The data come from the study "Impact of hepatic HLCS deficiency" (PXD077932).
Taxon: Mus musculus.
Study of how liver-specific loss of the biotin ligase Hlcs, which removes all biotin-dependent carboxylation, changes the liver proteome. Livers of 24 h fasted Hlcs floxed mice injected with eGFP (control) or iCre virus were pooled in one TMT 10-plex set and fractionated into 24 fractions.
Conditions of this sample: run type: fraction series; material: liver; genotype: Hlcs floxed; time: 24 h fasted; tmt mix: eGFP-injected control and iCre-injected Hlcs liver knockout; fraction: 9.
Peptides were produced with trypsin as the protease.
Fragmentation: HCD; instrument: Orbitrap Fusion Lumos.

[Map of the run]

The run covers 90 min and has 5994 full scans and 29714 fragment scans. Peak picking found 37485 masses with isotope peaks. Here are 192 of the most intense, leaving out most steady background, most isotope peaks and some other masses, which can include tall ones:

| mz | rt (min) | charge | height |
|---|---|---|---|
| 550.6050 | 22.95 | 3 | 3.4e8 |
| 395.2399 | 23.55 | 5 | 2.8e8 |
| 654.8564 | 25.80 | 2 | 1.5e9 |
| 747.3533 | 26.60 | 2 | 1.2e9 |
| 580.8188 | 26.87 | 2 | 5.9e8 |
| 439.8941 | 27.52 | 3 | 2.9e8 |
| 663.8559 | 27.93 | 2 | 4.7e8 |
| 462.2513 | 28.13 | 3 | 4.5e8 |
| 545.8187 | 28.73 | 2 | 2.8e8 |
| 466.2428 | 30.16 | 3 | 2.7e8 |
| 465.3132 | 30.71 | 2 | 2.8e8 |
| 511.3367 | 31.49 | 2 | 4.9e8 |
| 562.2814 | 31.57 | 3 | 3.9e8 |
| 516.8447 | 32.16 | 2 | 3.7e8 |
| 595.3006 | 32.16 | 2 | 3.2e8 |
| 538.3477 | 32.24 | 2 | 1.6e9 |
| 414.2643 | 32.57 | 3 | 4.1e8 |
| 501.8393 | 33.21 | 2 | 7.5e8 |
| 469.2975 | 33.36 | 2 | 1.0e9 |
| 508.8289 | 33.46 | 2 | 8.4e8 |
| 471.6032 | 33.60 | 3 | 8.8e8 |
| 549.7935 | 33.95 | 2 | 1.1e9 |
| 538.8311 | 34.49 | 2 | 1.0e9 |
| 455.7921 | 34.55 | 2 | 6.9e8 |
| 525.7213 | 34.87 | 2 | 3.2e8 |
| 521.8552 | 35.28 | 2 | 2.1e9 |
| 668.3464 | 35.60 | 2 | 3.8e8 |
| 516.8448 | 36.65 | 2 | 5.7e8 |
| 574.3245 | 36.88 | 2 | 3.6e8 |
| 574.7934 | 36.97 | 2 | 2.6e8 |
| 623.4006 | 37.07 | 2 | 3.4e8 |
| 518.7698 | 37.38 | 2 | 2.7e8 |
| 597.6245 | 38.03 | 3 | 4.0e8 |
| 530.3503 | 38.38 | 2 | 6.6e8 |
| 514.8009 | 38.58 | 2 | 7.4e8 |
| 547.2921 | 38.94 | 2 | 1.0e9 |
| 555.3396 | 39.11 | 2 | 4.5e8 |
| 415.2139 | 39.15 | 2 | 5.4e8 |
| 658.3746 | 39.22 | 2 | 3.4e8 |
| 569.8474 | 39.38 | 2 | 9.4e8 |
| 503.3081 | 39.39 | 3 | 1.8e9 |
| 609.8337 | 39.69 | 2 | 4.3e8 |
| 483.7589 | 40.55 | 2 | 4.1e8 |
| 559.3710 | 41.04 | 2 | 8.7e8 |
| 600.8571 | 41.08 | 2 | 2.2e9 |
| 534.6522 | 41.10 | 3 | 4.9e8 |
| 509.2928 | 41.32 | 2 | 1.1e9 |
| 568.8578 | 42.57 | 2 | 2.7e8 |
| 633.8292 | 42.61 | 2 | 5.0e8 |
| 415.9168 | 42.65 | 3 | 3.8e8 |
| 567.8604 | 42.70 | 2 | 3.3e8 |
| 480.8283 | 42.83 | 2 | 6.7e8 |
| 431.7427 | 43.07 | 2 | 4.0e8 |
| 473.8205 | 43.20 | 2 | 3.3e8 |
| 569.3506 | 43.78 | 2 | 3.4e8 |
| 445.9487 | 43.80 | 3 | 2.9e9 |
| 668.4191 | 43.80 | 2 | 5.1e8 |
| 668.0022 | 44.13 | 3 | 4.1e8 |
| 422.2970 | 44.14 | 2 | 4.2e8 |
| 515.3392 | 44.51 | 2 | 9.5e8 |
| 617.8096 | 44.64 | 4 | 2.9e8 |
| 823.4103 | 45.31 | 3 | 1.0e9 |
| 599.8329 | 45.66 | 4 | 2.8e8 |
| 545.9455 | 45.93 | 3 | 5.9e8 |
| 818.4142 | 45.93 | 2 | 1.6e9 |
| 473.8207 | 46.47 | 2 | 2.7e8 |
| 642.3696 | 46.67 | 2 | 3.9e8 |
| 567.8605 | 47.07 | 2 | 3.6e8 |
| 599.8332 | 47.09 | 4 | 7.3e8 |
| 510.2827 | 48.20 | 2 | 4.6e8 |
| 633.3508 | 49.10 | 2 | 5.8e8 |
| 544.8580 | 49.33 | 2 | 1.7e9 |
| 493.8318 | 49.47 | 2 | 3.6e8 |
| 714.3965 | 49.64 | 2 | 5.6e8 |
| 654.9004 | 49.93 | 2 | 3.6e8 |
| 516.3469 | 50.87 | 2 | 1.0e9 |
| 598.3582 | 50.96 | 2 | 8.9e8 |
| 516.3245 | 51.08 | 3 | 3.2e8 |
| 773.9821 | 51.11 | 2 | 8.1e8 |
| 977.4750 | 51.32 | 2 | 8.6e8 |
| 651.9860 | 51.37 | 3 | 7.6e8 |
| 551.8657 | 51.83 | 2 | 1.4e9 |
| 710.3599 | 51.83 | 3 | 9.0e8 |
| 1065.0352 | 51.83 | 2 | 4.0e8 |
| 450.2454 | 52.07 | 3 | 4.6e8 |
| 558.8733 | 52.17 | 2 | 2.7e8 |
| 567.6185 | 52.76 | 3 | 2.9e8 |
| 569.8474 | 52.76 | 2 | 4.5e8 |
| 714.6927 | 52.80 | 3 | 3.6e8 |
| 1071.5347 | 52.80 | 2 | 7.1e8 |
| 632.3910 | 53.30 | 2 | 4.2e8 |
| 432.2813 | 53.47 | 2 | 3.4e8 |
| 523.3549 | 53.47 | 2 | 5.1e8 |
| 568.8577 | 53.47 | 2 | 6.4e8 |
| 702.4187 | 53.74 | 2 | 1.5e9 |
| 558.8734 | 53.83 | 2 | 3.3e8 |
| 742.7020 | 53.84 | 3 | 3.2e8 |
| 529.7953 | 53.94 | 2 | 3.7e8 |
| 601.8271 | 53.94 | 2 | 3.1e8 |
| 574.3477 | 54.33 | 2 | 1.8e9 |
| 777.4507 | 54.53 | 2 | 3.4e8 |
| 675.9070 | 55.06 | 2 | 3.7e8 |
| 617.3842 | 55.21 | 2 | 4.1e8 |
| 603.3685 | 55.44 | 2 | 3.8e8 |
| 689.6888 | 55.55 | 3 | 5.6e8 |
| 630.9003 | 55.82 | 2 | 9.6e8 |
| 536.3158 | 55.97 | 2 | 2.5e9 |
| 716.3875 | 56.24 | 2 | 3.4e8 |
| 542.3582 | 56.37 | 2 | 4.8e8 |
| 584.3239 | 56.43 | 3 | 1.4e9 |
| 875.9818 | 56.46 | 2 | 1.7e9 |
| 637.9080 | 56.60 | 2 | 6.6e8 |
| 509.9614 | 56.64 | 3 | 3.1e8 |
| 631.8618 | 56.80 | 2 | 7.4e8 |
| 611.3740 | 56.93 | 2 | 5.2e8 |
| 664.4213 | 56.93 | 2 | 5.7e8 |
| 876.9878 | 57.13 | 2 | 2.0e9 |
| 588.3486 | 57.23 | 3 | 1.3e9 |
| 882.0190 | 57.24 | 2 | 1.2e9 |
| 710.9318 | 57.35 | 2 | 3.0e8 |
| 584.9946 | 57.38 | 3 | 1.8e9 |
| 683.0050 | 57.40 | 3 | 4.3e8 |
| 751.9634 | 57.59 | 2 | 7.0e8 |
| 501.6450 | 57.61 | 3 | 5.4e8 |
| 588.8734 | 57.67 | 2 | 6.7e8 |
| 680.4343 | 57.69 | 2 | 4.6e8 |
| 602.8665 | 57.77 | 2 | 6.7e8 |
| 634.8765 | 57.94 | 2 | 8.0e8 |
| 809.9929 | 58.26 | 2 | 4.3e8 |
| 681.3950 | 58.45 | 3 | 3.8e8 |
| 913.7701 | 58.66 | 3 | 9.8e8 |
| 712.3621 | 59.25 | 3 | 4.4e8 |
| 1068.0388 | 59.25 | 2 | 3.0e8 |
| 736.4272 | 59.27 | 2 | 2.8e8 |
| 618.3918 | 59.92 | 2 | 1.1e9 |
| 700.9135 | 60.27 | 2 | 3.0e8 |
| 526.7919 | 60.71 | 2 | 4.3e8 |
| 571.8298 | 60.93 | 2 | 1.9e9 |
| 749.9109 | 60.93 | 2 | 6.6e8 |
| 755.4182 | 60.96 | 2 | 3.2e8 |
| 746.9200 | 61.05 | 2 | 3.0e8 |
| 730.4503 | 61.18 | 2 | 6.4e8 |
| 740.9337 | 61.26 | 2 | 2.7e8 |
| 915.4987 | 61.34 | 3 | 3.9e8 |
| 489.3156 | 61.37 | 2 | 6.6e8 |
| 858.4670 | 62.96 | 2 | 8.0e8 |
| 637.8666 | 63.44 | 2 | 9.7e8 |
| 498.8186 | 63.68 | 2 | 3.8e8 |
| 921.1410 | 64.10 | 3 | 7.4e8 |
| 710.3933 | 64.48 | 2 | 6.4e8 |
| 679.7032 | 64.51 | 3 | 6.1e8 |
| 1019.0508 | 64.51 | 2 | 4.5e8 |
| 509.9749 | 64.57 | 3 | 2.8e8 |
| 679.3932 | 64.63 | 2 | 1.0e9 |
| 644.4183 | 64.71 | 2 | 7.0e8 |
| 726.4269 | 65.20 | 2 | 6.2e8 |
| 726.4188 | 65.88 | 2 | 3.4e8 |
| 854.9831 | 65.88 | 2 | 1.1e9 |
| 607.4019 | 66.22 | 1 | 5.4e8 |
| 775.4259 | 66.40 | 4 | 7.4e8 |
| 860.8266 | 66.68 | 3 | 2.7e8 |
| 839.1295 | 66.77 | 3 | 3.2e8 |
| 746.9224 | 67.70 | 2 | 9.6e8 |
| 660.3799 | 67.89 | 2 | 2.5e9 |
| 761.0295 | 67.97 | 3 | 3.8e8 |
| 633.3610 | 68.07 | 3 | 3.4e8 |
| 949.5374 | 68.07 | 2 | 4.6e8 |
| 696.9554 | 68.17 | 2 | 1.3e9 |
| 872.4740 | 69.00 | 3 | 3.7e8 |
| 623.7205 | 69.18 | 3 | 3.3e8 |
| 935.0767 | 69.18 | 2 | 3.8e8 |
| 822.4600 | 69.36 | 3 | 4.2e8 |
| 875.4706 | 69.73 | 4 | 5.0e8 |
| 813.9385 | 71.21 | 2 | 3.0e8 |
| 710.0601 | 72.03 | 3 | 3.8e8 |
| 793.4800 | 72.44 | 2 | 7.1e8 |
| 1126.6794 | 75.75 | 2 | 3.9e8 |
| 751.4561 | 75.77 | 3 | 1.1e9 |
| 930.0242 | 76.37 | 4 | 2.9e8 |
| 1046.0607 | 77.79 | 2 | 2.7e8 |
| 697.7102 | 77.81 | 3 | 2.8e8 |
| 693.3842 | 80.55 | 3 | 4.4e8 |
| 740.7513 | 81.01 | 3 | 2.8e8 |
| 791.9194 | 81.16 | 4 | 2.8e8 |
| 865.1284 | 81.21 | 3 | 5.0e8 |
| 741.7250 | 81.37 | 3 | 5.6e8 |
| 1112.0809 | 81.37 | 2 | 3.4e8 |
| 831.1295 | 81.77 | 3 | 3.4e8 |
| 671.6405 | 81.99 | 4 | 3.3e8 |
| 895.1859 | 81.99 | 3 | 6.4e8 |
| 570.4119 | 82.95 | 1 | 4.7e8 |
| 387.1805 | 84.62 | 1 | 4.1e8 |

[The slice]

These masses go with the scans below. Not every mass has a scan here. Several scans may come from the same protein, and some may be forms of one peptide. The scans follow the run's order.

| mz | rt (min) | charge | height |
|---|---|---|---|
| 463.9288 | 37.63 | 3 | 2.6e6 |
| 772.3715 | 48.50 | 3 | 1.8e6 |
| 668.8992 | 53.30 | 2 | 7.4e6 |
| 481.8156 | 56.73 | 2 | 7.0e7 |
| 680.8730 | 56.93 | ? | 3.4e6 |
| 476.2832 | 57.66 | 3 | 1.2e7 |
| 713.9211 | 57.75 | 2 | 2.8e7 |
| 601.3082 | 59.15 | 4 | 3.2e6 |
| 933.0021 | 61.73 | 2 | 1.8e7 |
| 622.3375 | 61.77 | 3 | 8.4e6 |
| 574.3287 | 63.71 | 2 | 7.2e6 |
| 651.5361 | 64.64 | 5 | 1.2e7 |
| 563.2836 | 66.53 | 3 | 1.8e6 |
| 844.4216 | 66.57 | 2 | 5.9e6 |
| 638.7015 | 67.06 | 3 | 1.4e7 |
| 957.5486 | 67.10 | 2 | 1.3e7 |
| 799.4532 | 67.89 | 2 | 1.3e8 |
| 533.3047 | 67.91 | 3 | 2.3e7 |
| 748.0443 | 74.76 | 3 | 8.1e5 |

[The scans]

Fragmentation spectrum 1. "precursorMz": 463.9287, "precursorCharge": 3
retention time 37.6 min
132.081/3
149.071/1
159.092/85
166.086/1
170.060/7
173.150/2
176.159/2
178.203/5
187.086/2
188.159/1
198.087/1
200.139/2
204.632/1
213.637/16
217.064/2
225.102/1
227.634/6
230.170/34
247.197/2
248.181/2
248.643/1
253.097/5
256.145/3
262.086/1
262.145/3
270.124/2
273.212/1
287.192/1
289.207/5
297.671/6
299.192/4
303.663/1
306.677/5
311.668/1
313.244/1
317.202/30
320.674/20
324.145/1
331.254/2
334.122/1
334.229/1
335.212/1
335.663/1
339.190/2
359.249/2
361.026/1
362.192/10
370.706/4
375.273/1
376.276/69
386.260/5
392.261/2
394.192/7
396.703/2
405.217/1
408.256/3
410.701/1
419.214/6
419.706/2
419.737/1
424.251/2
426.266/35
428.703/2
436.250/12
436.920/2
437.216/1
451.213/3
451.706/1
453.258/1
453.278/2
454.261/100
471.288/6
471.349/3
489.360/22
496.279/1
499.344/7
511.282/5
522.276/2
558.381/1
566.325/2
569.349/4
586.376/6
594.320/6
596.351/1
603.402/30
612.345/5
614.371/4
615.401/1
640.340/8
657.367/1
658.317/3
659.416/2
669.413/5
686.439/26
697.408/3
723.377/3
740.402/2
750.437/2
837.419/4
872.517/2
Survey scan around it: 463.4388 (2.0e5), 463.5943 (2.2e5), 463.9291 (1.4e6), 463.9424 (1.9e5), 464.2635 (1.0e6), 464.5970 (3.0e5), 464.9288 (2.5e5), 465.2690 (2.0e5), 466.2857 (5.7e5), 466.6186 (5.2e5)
First choice: (+229.16)-SHWM(+15.99)NIK(+229.16), low; (+229.16)-SHWM(+15.99)NLK(+229.16), low
The I/L forms fit the peaks equally well.
Source protein: UDP-glucuronosyltransferase 2B17 (Ugt2b17, P17717)
What each peak is for the first candidate: 159.092 immonium W, 227.634 b2 2+, 230.170 intact tag, 262.086 int. M(+15.99)N, 289.207 a1, 311.668 b3-H2O 2+, 317.202 b1, 320.674 b3 2+, 324.145 int. HW, 334.122 int. WM(+15.99), 359.249 y1-NH3, 376.276 y1, 394.192 b4 2+, 426.266 a2, 436.250 b2-H2O, 451.213 b5 2+, 454.261 b2, 471.349 y2-H2O, 489.360 y2, 586.376 y3-NH3, 603.402 y3, 612.345 a3, 640.340 b3, 686.439 y4-CH4SO, 723.377 b4-CH4SO, 750.437 y4, 837.419 b5-CH4SO, 872.517 y5-CH4SO

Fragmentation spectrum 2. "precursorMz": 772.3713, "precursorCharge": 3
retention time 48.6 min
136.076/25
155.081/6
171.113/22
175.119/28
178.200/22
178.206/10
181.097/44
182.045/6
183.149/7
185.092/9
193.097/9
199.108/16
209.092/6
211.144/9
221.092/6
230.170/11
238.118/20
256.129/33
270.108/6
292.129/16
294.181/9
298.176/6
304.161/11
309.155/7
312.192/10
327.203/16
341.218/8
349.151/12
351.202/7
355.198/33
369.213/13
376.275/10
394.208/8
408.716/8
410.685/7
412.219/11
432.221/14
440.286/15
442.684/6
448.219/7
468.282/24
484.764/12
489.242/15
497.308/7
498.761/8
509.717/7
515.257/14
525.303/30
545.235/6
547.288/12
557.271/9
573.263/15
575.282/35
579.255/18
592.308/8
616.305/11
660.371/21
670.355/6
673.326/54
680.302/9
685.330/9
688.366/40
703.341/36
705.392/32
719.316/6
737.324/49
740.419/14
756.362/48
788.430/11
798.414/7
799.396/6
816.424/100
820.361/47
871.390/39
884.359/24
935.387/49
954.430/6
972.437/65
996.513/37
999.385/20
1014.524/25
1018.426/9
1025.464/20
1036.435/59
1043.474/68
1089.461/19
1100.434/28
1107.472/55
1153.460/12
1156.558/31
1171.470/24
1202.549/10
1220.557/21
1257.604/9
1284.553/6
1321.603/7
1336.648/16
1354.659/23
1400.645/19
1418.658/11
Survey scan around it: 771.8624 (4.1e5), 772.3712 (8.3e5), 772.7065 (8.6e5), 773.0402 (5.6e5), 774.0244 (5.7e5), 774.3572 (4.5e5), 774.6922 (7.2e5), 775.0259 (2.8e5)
First choice: unidentified

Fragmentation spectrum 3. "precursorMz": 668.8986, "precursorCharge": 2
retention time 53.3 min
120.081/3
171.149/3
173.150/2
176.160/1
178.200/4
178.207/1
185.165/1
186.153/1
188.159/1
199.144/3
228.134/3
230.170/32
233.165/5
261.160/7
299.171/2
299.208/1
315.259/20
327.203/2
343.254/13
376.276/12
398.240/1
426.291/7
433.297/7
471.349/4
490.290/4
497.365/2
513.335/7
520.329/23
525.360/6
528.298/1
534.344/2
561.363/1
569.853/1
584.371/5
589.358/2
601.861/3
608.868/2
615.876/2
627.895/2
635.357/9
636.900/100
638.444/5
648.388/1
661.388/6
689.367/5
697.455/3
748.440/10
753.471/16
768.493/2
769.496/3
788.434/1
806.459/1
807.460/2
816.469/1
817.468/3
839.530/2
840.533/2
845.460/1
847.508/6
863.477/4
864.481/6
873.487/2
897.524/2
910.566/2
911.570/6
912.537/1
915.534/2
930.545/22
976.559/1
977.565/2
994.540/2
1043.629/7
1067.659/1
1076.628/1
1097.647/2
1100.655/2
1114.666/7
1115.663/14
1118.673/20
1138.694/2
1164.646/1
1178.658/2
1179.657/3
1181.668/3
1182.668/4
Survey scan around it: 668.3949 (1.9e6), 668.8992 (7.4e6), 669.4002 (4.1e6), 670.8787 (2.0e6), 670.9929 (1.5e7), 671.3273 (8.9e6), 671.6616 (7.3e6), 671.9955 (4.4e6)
First choice: (+229.16)-IM(+15.99)VLDSGK(+229.16), very high
Source protein: ATP-binding cassette sub-family C member 2 (Abcc2, Q8VI47)
What each peak is: 230.170 intact tag, 315.259 a1, 343.254 b1, 376.276 y1, 426.291 b2-CH4SO, 433.297 y2, 490.290 b2, 520.329 y3, 525.360 b3-CH4SO, 561.363 a3, 589.358 b3, 635.357 y4, 636.900 parent-CH4SO 2+, 638.444 b4-CH4SO, 748.440 y5, 753.471 b5-CH4SO, 817.468 b5, 847.508 y6, 897.524 b7-CH4SO, 930.545 y7-CH4SO, 994.540 y7

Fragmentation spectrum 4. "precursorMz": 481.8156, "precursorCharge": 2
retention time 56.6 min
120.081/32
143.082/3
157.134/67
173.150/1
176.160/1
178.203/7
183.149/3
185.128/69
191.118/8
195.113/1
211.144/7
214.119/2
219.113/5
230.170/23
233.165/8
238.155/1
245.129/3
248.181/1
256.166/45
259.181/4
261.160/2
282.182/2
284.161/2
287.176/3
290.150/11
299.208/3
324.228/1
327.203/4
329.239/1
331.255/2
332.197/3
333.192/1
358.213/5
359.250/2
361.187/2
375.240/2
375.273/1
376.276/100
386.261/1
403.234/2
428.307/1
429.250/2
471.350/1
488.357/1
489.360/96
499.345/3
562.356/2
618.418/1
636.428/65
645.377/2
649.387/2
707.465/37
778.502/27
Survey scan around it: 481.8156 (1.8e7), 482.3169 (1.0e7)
First choice: ALAAFLK(+229.16), very high
Source protein: Small ribosomal subunit protein eS19 (Rps19, Q9CZX8)
What each peak is: 120.081 immonium F, 143.082 int. AA, 157.134 a2, 185.128 b2, 191.118 int. AF-CO, 219.113 int. AF, 230.170 intact tag, 233.165 int. FL-CO, 238.155 b3-H2O, 256.166 b3, 261.160 int. FL, 290.150 int. AAF, 299.208 a4, 327.203 b4, 332.197 int. AFL, 359.250 y1-NH3, 376.276 y1, 403.234 int. LAAF, 471.350 y2-H2O, 489.360 y2, 618.418 y3-H2O, 636.428 y3, 707.465 y4, 778.502 y5

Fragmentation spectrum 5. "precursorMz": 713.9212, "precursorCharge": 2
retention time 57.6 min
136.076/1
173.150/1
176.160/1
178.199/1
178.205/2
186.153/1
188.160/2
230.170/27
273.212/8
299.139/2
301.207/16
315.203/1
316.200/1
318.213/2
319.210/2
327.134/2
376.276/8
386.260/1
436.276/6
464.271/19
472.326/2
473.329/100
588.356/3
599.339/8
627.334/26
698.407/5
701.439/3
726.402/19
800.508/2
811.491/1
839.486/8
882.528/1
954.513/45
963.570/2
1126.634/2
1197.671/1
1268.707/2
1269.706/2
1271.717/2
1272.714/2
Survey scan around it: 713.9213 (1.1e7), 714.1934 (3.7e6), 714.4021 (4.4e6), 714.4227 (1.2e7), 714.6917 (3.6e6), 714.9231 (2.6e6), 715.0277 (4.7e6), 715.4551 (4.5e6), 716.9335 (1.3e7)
First choice: (+229.16)-AYYVLDPK(+229.16), very high
Source protein: UDP-glucuronosyltransferase 2B17 (Ugt2b17, P17717)
What each peak is: 136.076 immonium Y, 230.170 intact tag, 273.212 a1, 299.139 int. YY-CO, 301.207 b1, 327.134 int. YY, 376.276 y1, 436.276 a2, 464.271 b2, 473.329 y2, 588.356 y3, 599.339 a3, 627.334 b3, 698.407 a4, 701.439 y4, 726.402 b4, 800.508 y5, 811.491 a5, 839.486 b5, 954.513 b6, 963.570 y6, 1126.634 y7

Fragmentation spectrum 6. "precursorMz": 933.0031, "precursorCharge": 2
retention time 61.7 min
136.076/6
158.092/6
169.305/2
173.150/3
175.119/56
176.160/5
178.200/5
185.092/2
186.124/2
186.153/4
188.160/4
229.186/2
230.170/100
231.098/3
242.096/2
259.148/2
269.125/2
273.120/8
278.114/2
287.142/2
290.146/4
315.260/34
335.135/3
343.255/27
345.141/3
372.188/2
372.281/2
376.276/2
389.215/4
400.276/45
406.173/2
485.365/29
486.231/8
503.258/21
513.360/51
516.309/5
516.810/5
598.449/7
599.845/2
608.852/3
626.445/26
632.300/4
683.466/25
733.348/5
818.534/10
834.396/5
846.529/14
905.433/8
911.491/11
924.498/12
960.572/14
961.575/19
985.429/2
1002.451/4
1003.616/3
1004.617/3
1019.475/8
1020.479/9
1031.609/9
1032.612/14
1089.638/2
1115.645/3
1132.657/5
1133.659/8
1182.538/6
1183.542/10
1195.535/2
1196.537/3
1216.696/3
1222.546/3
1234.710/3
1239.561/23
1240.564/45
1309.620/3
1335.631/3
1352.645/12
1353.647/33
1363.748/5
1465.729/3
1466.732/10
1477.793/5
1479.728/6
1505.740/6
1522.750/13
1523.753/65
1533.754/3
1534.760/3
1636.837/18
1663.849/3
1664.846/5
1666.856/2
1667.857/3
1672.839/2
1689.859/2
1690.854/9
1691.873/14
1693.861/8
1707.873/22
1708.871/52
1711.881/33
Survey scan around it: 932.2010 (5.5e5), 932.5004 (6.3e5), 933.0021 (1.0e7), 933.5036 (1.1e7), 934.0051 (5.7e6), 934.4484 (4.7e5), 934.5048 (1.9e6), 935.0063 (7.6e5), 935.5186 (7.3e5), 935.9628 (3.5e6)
First choice: (+229.16)-IGLLGYNATTENVDR, very high
Source protein: Alanine--glyoxylate aminotransferase (Agxt, O35423)
What each peak is: 136.076 immonium Y, 158.092 y1-NH3, 175.119 y1, 230.170 intact tag, 231.098 int. TE, 273.120 y2-NH3, 278.114 int. YN, 290.146 y2, 315.260 a1, 335.135 int. GYN, 343.255 b1, 345.141 int. TEN, 372.188 y3-NH3, 372.281 a2, 389.215 y3, 400.276 b2, 406.173 int. GYNA, 485.365 a3, 486.231 y4-NH3, 503.258 y4, 513.360 b3, 598.449 a4, 626.445 b4, 632.300 y5, 683.466 b5, 733.348 y6, 818.534 a6, 834.396 y7, 846.529 b6, 905.433 y8, 960.572 b7, 1002.451 y9-NH3, 1003.616 a8, 1004.617 a8 M+1, 1019.475 y9, 1020.479 y9 M+1, 1031.609 b8, 1132.657 b9, 1182.538 y10, 1222.546 y11-NH3, 1239.561 y11, 1352.645 y12, 1465.729 y13, 1522.750 y14

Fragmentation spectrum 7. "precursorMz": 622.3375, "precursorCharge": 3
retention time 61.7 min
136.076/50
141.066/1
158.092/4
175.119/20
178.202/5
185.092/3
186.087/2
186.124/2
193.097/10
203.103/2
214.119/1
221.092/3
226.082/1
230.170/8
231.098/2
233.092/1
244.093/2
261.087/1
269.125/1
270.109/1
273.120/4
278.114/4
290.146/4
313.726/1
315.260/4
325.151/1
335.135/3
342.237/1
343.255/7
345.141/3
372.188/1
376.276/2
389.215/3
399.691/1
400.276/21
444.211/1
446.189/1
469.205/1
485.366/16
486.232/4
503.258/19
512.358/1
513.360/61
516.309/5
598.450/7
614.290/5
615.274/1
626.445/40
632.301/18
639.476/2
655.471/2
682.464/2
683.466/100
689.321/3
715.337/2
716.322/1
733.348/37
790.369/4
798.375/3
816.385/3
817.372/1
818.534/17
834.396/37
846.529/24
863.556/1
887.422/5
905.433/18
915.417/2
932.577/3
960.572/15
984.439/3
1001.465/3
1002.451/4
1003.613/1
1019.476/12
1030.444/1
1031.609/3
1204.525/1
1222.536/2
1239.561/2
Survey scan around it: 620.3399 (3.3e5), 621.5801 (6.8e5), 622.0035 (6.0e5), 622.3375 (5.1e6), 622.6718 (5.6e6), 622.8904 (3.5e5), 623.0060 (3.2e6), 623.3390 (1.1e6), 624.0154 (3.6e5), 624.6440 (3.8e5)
The same neutral mass as scan 6, at another charge and at about the same time. Recurring here: scan 6's y3, y4, y5, y6, y7, y8, y9 and y11.
First choice: (+229.16)-IGLLGYNATTENVDR, very high
Source protein: Alanine--glyoxylate aminotransferase (Agxt, O35423)
What each peak is: 136.076 immonium Y, 158.092 y1-NH3, 175.119 y1, 185.092 int. TT-H2O, 186.087 int. NA, 186.124 int. NV-CO, 193.097 int. GY-CO, 203.103 int. TT, 214.119 int. NV, 221.092 int. GY, 226.082 int. EN-H2O, 230.170 intact tag, 231.098 int. TE, 244.093 int. EN, 273.120 y2-NH3, 278.114 int. YN, 290.146 y2, 315.260 a1, 335.135 int. GYN, 343.255 b1, 345.141 int. TEN, 372.188 y3-NH3, 389.215 y3, 400.276 b2, 444.211 y8-H2O 2+, 446.189 int. TTEN, 485.366 a3, 486.232 y4-NH3, 503.258 y4, 513.360 b3, 598.450 a4, 614.290 y5-H2O, 615.274 y5-NH3, 626.445 b4, 632.301 y5, 655.471 a5, 683.466 b5, 715.337 y6-H2O, 716.322 y6-NH3, 733.348 y6, 816.385 y7-H2O, 817.372 y7-NH3, 818.534 a6, 834.396 y7, 846.529 b6, 887.422 y8-H2O, 905.433 y8, 932.577 a7, 960.572 b7, 1001.465 y9-H2O, 1002.451 y9-NH3, 1003.613 a8, 1019.476 y9, 1031.609 b8, 1222.536 y11-NH3, 1239.561 y11

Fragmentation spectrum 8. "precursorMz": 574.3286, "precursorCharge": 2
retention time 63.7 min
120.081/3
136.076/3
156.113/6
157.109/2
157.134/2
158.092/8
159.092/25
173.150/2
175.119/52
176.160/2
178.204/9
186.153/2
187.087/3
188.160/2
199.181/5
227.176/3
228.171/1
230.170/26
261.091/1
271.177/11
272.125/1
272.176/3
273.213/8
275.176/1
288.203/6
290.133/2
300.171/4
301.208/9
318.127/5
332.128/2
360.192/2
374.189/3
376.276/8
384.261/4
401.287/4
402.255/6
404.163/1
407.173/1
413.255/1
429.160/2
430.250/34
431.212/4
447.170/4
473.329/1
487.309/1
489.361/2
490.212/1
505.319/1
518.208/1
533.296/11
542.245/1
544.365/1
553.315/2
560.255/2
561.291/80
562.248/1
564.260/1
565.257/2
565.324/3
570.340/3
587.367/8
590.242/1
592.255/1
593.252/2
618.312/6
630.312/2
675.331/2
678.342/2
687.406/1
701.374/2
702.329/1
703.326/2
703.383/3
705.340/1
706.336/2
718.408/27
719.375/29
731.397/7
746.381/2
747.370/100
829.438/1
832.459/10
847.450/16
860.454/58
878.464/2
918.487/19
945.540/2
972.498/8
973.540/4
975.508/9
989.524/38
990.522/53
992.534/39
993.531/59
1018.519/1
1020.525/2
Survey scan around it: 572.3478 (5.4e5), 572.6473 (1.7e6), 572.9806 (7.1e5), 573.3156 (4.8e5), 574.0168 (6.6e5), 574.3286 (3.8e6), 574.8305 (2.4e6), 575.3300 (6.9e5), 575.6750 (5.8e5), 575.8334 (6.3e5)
First choice: (+229.16)-AEMWLIR, very high
Source protein: UDP-glucuronosyltransferase 2B17 (Ugt2b17, P17717)
What each peak is: 157.109 y1-H2O, 158.092 y1-NH3, 159.092 immonium W, 175.119 y1, 199.181 int. LI-CO, 227.176 int. LI, 230.170 intact tag, 261.091 int. EM, 271.177 y2-NH3, 272.176 int. WL-CO, 273.213 a1, 288.203 y2, 290.133 int. MW-CO, 300.171 int. WL, 301.208 b1, 318.127 int. MW, 384.261 y3-NH3, 401.287 y3, 402.255 a2, 413.255 int. WLI, 429.160 int. EMW-H2O, 430.250 b2, 431.212 int. MWL, 447.170 int. EMW, 533.296 a3, 560.255 int. EMWL, 561.291 b3, 565.324 parent-H2O 2+, 570.340 y4-NH3, 587.367 y4, 718.408 y5, 719.375 a4, 747.370 b4, 829.438 y6-H2O, 832.459 a5, 847.450 y6, 860.454 b5, 945.540 a6, 973.540 b6

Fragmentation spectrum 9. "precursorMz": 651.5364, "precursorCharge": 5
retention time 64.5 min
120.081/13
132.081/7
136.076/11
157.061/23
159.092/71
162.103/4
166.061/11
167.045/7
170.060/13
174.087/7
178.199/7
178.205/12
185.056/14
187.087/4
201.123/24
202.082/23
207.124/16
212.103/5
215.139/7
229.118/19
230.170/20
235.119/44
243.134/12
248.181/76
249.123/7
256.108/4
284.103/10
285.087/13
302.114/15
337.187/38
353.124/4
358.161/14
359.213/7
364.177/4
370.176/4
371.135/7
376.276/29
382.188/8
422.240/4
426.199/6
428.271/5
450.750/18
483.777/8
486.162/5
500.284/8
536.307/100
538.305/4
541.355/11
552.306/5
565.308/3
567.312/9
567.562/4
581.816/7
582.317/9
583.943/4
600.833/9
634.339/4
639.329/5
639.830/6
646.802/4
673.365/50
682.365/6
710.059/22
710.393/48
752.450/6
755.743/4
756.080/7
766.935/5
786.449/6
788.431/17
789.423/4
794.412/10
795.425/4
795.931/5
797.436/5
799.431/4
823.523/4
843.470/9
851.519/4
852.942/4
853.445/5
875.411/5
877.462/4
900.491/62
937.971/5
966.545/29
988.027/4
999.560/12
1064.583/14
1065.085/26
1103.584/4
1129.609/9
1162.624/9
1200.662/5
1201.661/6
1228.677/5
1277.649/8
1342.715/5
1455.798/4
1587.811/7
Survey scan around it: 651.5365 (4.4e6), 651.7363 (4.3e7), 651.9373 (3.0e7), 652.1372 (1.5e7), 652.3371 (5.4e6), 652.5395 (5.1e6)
First choice: (+229.16)-SNWDLEFPHPTLPNVDYVGGLHC(+57.02)K(+229.16), high
Source protein: UDP-glucuronosyltransferase 2B17 (Ugt2b17, P17717)
What each peak is: 120.081 immonium F, 136.076 immonium Y, 159.092 immonium W, 230.170 intact tag, 337.187 y3 2+, 358.161 int. DLE, 376.276 y1, 382.188 int. FPH, 422.240 y5 2+, 426.199 int. PNVD, 450.750 y6 2+, 500.284 y7 2+, 536.307 y2, 581.816 y8 2+, 582.317 y8 2+ M+1, 639.329 y9 2+, 639.830 y9 2+ M+1, 673.365 y3, 786.449 y4, 794.412 y12 2+, 843.470 y5, 900.491 y6, 999.560 y7, 1162.624 y8, 1277.649 y9, 1587.811 y12

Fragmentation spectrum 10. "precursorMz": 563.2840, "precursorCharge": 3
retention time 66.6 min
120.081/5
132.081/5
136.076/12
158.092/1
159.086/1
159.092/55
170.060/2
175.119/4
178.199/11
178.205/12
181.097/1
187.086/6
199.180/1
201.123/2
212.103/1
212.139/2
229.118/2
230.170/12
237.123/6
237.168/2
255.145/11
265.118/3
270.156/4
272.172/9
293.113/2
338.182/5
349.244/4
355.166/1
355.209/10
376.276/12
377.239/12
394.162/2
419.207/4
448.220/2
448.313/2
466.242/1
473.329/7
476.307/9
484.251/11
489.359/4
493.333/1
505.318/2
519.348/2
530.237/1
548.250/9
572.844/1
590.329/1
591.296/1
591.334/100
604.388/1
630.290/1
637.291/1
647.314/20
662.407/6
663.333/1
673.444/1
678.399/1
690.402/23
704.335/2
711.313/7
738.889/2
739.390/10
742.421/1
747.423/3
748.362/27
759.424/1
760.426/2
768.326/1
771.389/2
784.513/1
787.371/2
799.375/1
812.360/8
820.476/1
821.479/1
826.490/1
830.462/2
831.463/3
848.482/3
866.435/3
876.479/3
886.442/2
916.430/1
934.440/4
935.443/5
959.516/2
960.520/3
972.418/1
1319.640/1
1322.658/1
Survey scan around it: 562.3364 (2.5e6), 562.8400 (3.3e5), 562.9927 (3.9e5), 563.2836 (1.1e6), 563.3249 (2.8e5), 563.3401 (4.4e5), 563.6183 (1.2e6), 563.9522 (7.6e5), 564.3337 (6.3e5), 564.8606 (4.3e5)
First choice: (+229.16)-FVDVWTYEM(+15.99)PR, very high
Source protein: UDP-glucuronosyltransferase 2B17 (Ugt2b17, P17717)
What each peak is: 120.081 immonium F, 136.076 immonium Y, 158.092 y1-NH3, 159.092 immonium W, 175.119 y1, 230.170 intact tag, 237.123 int. TY-CO, 255.145 y2-NH3, 265.118 int. TY, 272.172 y2, 293.113 int. YE, 349.244 a1, 355.209 y3-CH4SO, 377.239 b1, 394.162 int. TYE, 419.207 y3, 448.313 a2, 476.307 b2, 484.251 y4-CH4SO, 530.237 y4-H2O, 548.250 y4, 591.334 b3, 647.314 y5-CH4SO, 662.407 a4, 690.402 b4, 711.313 y5, 748.362 y6-CH4SO, 812.360 y6, 848.482 a5, 876.479 b5, 934.440 y7-CH4SO, 935.443 y7-CH4SO M+1, 959.516 b6-H2O

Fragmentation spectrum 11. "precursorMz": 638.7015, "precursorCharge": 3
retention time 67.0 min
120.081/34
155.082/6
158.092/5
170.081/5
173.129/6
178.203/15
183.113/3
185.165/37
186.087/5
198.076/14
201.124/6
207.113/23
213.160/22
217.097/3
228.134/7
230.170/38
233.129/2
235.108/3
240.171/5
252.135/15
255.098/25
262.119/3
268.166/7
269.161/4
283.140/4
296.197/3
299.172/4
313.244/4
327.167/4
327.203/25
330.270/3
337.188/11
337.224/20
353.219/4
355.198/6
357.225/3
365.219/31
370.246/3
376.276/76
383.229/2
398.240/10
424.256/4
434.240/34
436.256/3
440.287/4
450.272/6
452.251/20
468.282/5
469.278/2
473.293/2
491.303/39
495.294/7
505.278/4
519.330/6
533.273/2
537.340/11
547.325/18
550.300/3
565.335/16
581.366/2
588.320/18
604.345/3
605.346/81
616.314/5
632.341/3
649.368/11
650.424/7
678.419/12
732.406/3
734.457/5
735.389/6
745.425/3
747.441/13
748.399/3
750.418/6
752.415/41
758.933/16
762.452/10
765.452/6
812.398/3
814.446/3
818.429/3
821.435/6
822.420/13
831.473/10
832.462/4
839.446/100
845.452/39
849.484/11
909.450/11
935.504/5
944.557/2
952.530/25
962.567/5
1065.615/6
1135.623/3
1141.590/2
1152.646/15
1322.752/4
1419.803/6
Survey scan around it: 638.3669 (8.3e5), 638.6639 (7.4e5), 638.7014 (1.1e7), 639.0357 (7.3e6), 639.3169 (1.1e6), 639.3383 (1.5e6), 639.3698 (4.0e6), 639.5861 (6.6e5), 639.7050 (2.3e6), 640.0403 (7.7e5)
First choice: VLNAPPGISLISFNDK(+229.16), very high
Source protein: Alanine--glyoxylate aminotransferase (Agxt, O35423)
What each peak is: 120.081 immonium F, 155.082 int. PG, 158.092 int. NA-CO, 173.129 int. IS-CO, 183.113 int. IS-H2O, 185.165 a2, 186.087 int. NA, 201.124 int. IS, 207.113 int. SF-CO, 213.160 b2, 217.097 int. SF-H2O, 228.134 int. LN, 230.170 intact tag, 235.108 int. SF, 252.135 int. PPG, 262.119 int. FN, 268.166 int. PGI, 283.140 int. NAP, 299.172 int. LNA, 327.203 b3, 355.198 int. PGIS, 365.219 int. PPGI, 370.246 a4, 376.276 y1, 398.240 b4, 452.251 int. PPGIS, 468.282 int. PGISL, 473.293 y2-H2O, 491.303 y2, 495.294 b5, 565.335 int. PPGISL, 581.366 int. PGISLI, 588.320 y3-NH3, 605.346 y3, 632.341 b7-NH3, 649.368 b7, 734.457 a8, 735.389 y4-NH3, 745.425 b8-NH3, 750.418 y12-NH3 2+, 752.415 y4, 758.933 y12 2+, 762.452 b8, 821.435 y5-H2O, 822.420 y5-NH3, 831.473 b9-H2O, 832.462 b9-NH3, 839.446 y5, 849.484 b9, 935.504 y6-NH3, 944.557 b10-H2O, 952.530 y6, 962.567 b10, 1065.615 y7, 1135.623 y8-NH3, 1152.646 y8, 1322.752 y10, 1419.803 y11

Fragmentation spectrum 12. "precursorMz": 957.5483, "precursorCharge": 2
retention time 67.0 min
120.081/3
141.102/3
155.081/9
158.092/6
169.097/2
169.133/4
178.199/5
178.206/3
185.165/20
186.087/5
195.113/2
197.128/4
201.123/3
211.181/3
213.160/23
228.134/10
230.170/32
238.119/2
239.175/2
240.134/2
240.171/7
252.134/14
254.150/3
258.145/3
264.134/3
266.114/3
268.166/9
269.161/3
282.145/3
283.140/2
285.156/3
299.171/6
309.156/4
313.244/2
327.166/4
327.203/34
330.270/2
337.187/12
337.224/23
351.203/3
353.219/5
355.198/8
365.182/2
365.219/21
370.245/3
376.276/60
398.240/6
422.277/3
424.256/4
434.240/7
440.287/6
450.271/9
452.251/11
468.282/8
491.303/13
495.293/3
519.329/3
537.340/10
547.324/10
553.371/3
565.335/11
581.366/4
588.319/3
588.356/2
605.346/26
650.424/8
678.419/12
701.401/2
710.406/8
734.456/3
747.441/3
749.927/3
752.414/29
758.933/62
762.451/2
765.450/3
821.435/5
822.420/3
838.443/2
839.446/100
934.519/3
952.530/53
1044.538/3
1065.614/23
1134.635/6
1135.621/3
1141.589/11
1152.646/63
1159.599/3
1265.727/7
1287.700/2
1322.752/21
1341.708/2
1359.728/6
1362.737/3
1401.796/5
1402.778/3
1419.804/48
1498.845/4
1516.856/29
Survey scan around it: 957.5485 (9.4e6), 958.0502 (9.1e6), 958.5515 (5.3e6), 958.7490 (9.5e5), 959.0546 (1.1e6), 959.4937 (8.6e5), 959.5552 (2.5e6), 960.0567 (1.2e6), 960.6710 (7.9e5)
The same neutral mass as scan 11, at another charge and at about the same time. Shared peaks include scan 11's y4, y5, y6, y7, y8, y10, y11 and y12 2+.
First choice: VLNAPPGISLISFNDK(+229.16), very high
Source protein: Alanine--glyoxylate aminotransferase (Agxt, O35423)
What each peak is: 120.081 immonium F, 141.102 int. AP-CO, 155.081 int. PG, 158.092 int. NA-CO, 169.097 int. AP, 185.165 a2, 186.087 int. NA, 195.113 int. PP, 201.123 int. IS, 213.160 b2, 228.134 int. LN, 230.170 intact tag, 240.134 int. GIS-H2O, 252.134 int. PPG, 258.145 int. GIS, 268.166 int. PGI, 283.140 int. NAP, 299.171 int. LNA, 327.203 b3, 355.198 int. PGIS, 365.219 int. PPGI, 370.245 a4, 376.276 y1, 398.240 b4, 452.251 int. PPGIS, 468.282 int. PGISL, 491.303 y2, 495.293 b5, 565.335 int. PPGISL, 581.366 int. PGISLI, 588.319 y3-NH3, 605.346 y3, 701.401 y11-H2O 2+, 710.406 y11 2+, 734.456 a8, 749.927 y12-H2O 2+, 752.414 y4, 758.933 y12 2+, 762.451 b8, 821.435 y5-H2O, 822.420 y5-NH3, 839.446 y5, 934.519 y6-H2O, 952.530 y6, 1065.614 y7, 1134.635 y8-H2O, 1135.621 y8-NH3, 1152.646 y8, 1265.727 y9, 1322.752 y10, 1401.796 y11-H2O, 1402.778 y11-NH3, 1419.804 y11, 1498.845 y12-H2O, 1516.856 y12

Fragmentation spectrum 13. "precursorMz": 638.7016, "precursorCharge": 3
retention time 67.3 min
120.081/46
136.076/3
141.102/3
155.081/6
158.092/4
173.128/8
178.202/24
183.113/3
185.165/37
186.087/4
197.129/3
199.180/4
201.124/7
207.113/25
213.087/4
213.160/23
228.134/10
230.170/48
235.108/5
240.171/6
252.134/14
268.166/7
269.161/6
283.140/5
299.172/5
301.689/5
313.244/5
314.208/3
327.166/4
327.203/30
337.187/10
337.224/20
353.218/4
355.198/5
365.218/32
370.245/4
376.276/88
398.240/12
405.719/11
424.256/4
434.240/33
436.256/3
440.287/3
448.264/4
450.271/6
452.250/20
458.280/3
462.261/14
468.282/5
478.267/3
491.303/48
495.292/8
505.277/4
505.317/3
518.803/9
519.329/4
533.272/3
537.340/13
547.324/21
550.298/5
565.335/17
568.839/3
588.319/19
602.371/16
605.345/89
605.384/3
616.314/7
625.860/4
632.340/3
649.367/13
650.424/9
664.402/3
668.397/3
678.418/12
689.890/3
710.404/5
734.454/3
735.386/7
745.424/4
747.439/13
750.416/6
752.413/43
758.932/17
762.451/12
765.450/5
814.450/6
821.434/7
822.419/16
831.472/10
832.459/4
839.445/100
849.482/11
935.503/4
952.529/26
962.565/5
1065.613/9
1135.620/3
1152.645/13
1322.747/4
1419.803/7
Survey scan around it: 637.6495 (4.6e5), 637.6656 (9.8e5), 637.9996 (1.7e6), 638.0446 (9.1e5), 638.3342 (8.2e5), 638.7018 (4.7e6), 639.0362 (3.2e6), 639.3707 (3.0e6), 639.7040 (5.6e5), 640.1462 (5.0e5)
Same precursor as scan 11 and at about the same time. Recurring here: that scan's y4, y5, y6, y7, y8, y10, y11 and y12 2+.
First choice: VLNAPPGISLISFNDK(+229.16), very high
Source protein: Alanine--glyoxylate aminotransferase (Agxt, O35423)
What each peak is: 120.081 immonium F, 155.081 int. PG, 158.092 int. NA-CO, 173.128 int. IS-CO, 183.113 int. IS-H2O, 185.165 a2, 186.087 int. NA, 201.124 int. IS, 207.113 int. SF-CO, 213.160 b2, 228.134 int. LN, 230.170 intact tag, 235.108 int. SF, 252.134 int. PPG, 268.166 int. PGI, 283.140 int. NAP, 299.172 int. LNA, 314.208 int. ISL, 327.203 b3, 355.198 int. PGIS, 365.218 int. PPGI, 370.245 a4, 376.276 y1, 398.240 b4, 452.250 int. PPGIS, 468.282 int. PGISL, 478.267 b5-NH3, 491.303 y2, 495.292 b5, 565.335 int. PPGISL, 588.319 y3-NH3, 605.345 y3, 632.340 b7-NH3, 649.367 b7, 710.404 y11 2+, 734.454 a8, 735.386 y4-NH3, 745.424 b8-NH3, 750.416 y12-NH3 2+, 752.413 y4, 758.932 y12 2+, 762.451 b8, 821.434 y5-H2O, 822.419 y5-NH3, 831.472 b9-H2O, 832.459 b9-NH3, 839.445 y5, 849.482 b9, 935.503 y6-NH3, 952.529 y6, 962.565 b10, 1065.613 y7, 1135.620 y8-NH3, 1152.645 y8, 1322.747 y10, 1419.803 y11

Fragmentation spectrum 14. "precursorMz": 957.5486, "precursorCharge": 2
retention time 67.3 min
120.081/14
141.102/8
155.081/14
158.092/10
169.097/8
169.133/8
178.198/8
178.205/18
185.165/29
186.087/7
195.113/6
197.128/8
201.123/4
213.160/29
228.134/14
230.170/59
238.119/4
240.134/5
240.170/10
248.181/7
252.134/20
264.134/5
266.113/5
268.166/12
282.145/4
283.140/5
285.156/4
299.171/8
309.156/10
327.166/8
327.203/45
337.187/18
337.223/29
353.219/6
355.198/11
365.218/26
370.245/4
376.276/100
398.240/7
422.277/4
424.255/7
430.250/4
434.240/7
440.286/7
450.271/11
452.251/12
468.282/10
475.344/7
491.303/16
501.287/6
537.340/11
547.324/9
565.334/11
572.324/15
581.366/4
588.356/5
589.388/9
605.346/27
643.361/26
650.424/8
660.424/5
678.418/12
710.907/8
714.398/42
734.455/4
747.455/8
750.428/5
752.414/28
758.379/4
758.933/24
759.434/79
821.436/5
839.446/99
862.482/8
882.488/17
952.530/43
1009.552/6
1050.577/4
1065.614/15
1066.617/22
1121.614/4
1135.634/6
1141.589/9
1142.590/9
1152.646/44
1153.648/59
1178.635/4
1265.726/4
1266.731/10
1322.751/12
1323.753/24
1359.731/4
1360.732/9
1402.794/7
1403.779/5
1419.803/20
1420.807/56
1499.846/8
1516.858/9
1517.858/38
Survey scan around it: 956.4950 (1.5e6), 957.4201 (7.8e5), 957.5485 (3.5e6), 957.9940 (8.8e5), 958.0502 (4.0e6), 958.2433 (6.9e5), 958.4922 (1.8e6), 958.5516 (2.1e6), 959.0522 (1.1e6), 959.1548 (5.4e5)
The same neutral mass as scan 11, at another charge and at about the same time. Shared peaks include that scan's y4, y5, y6, y7, y8, y10, y11 and y12 2+.
First choice: VLNAPPGISLISFNDK(+229.16), very high
Source protein: Alanine--glyoxylate aminotransferase (Agxt, O35423)
What each peak is: 120.081 immonium F, 185.165 a2, 213.160 b2, 230.170 intact tag, 252.134 int. PPG, 268.166 int. PGI, 283.140 int. NAP, 299.171 int. LNA, 327.203 b3, 355.198 int. PGIS, 365.218 int. PPGI, 370.245 a4, 376.276 y1, 398.240 b4, 452.251 int. PPGIS, 468.282 int. PGISL, 491.303 y2, 565.334 int. PPGISL, 581.366 int. PGISLI, 605.346 y3, 752.414 y4, 758.933 y12 2+, 821.436 y5-H2O, 839.446 y5, 952.530 y6, 1065.614 y7, 1152.646 y8, 1153.648 y8 M+1, 1265.726 y9, 1322.751 y10, 1419.803 y11, 1516.858 y12

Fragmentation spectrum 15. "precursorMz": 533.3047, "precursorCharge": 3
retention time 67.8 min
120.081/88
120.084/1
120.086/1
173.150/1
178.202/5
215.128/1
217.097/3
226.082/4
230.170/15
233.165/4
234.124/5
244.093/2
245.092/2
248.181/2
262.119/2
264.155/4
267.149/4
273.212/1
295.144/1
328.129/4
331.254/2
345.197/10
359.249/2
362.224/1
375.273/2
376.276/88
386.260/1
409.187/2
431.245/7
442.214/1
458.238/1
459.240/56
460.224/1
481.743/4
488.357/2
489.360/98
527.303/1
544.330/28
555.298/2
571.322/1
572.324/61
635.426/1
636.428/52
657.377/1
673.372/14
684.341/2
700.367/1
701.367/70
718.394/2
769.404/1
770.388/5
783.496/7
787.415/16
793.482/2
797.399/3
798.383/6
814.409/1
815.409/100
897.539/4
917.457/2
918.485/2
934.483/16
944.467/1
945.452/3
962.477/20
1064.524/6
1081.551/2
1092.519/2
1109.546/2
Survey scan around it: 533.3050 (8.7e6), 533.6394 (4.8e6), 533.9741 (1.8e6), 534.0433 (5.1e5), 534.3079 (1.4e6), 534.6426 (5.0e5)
First choice: (+229.16)-DNLENFFIK(+229.16), very high
Source protein: UDP-glucuronosyltransferase 2B17 (Ugt2b17, P17717)
What each peak is: 120.081 immonium F, 226.082 int. EN-H2O, 230.170 intact tag, 234.124 int. NF-CO, 244.093 int. EN, 262.119 int. NF, 267.149 int. FF-CO, 295.144 int. FF, 345.197 b1, 359.249 y1-NH3, 376.276 y1, 409.187 int. NFF, 431.245 a2, 442.214 b2-NH3, 459.240 b2, 489.360 y2, 527.303 parent-H2O 3+, 544.330 a3, 555.298 b3-NH3, 572.324 b3, 636.428 y3, 673.372 a4, 684.341 b4-NH3, 701.367 b4, 783.496 y4, 787.415 a5, 797.399 b5-H2O, 798.383 b5-NH3, 815.409 b5, 897.539 y5, 934.483 a6, 944.467 b6-H2O, 945.452 b6-NH3, 962.477 b6, 1081.551 a7, 1092.519 b7-NH3, 1109.546 b7

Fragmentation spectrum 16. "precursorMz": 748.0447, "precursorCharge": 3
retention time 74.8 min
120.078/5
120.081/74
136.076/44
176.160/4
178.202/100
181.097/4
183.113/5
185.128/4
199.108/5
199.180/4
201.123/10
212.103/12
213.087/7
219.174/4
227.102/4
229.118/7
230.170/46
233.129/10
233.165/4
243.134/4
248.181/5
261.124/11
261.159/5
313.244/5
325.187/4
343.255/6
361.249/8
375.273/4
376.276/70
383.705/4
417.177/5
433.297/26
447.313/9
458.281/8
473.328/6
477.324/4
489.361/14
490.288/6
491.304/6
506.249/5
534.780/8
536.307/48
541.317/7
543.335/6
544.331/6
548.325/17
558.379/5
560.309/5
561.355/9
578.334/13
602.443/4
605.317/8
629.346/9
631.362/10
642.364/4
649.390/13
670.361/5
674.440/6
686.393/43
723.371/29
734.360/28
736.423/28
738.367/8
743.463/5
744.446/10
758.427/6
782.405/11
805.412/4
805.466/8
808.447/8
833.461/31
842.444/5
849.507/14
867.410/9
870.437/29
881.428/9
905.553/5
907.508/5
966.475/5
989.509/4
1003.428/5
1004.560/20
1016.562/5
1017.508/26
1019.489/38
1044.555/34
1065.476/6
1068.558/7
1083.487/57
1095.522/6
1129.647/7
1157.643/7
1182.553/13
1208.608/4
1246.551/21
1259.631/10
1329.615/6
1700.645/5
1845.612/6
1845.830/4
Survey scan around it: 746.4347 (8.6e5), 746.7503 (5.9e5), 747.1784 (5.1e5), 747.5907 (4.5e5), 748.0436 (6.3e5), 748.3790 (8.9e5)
First choice: (+229.16)-M(+15.99)IDEFSDYFLSLC(+57.02)K(+229.16), very high
Source protein: UDP-glucuronosyltransferase 2B17 (Ugt2b17, P17717)
What each peak is: 120.081 immonium F, 136.076 immonium Y, 230.170 intact tag, 376.276 y1, 490.288 b2, 536.307 y2, 541.317 b3-CH4SO, 605.317 b3, 649.390 y3, 670.361 b4-CH4SO, 734.360 b4, 736.423 y4, 849.507 y5, 881.428 b5, 1019.489 b7-CH4SO, 1065.476 b7-H2O, 1083.487 b7, 1182.553 b8-CH4SO, 1246.551 b8, 1329.615 b9-CH4SO

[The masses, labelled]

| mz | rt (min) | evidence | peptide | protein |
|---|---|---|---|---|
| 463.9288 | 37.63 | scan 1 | (+229.16)-SHWM(+15.99)NIK(+229.16) (I or L uncertain) | Ugt2b17 |
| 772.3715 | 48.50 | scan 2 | no label | - |
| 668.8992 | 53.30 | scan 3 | (+229.16)-IM(+15.99)VLDSGK(+229.16) | Abcc2 |
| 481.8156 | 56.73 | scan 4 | ALAAFLK(+229.16) | Rps19 |
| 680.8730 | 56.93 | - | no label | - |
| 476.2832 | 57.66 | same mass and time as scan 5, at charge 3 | (+229.16)-AYYVLDPK(+229.16) | Ugt2b17 |
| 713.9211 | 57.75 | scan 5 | (+229.16)-AYYVLDPK(+229.16) | Ugt2b17 |
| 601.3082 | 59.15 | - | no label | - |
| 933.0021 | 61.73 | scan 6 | (+229.16)-IGLLGYNATTENVDR | Agxt |
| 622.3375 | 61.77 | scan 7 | (+229.16)-IGLLGYNATTENVDR | Agxt |
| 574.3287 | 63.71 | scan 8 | (+229.16)-AEMWLIR | Ugt2b17 |
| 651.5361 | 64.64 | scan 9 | (+229.16)-SNWDLEFPHPTLPNVDYVGGLHC(+57.02)K(+229.16) | Ugt2b17 |
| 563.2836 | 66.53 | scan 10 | (+229.16)-FVDVWTYEM(+15.99)PR | Ugt2b17 |
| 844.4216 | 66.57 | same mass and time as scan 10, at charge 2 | (+229.16)-FVDVWTYEM(+15.99)PR | Ugt2b17 |
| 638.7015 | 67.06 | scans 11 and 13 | VLNAPPGISLISFNDK(+229.16) | Agxt |
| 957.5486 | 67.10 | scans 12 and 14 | VLNAPPGISLISFNDK(+229.16) | Agxt |
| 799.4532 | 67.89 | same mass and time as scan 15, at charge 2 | (+229.16)-DNLENFFIK(+229.16) | Ugt2b17 |
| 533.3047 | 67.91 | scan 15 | (+229.16)-DNLENFFIK(+229.16) | Ugt2b17 |
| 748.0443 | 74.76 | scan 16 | (+229.16)-M(+15.99)IDEFSDYFLSLC(+57.02)K(+229.16) | Ugt2b17 |

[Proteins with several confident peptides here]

- Scans 1, 5, 8, 9, 10, 15 and 16: 7 peptides of UDP-glucuronosyltransferase 2B17 (Ugt2b17, P17717). These scans cover residues 34-40, 60-67, 84-103, 116-129 and 254-284 of its 530 residues.
- Scans 6, 7, 11, 12, 13 and 14: 2 peptides of Alanine--glyoxylate aminotransferase (Agxt, O35423). These scans cover residues 232-247 and 383-397 of its 414 residues.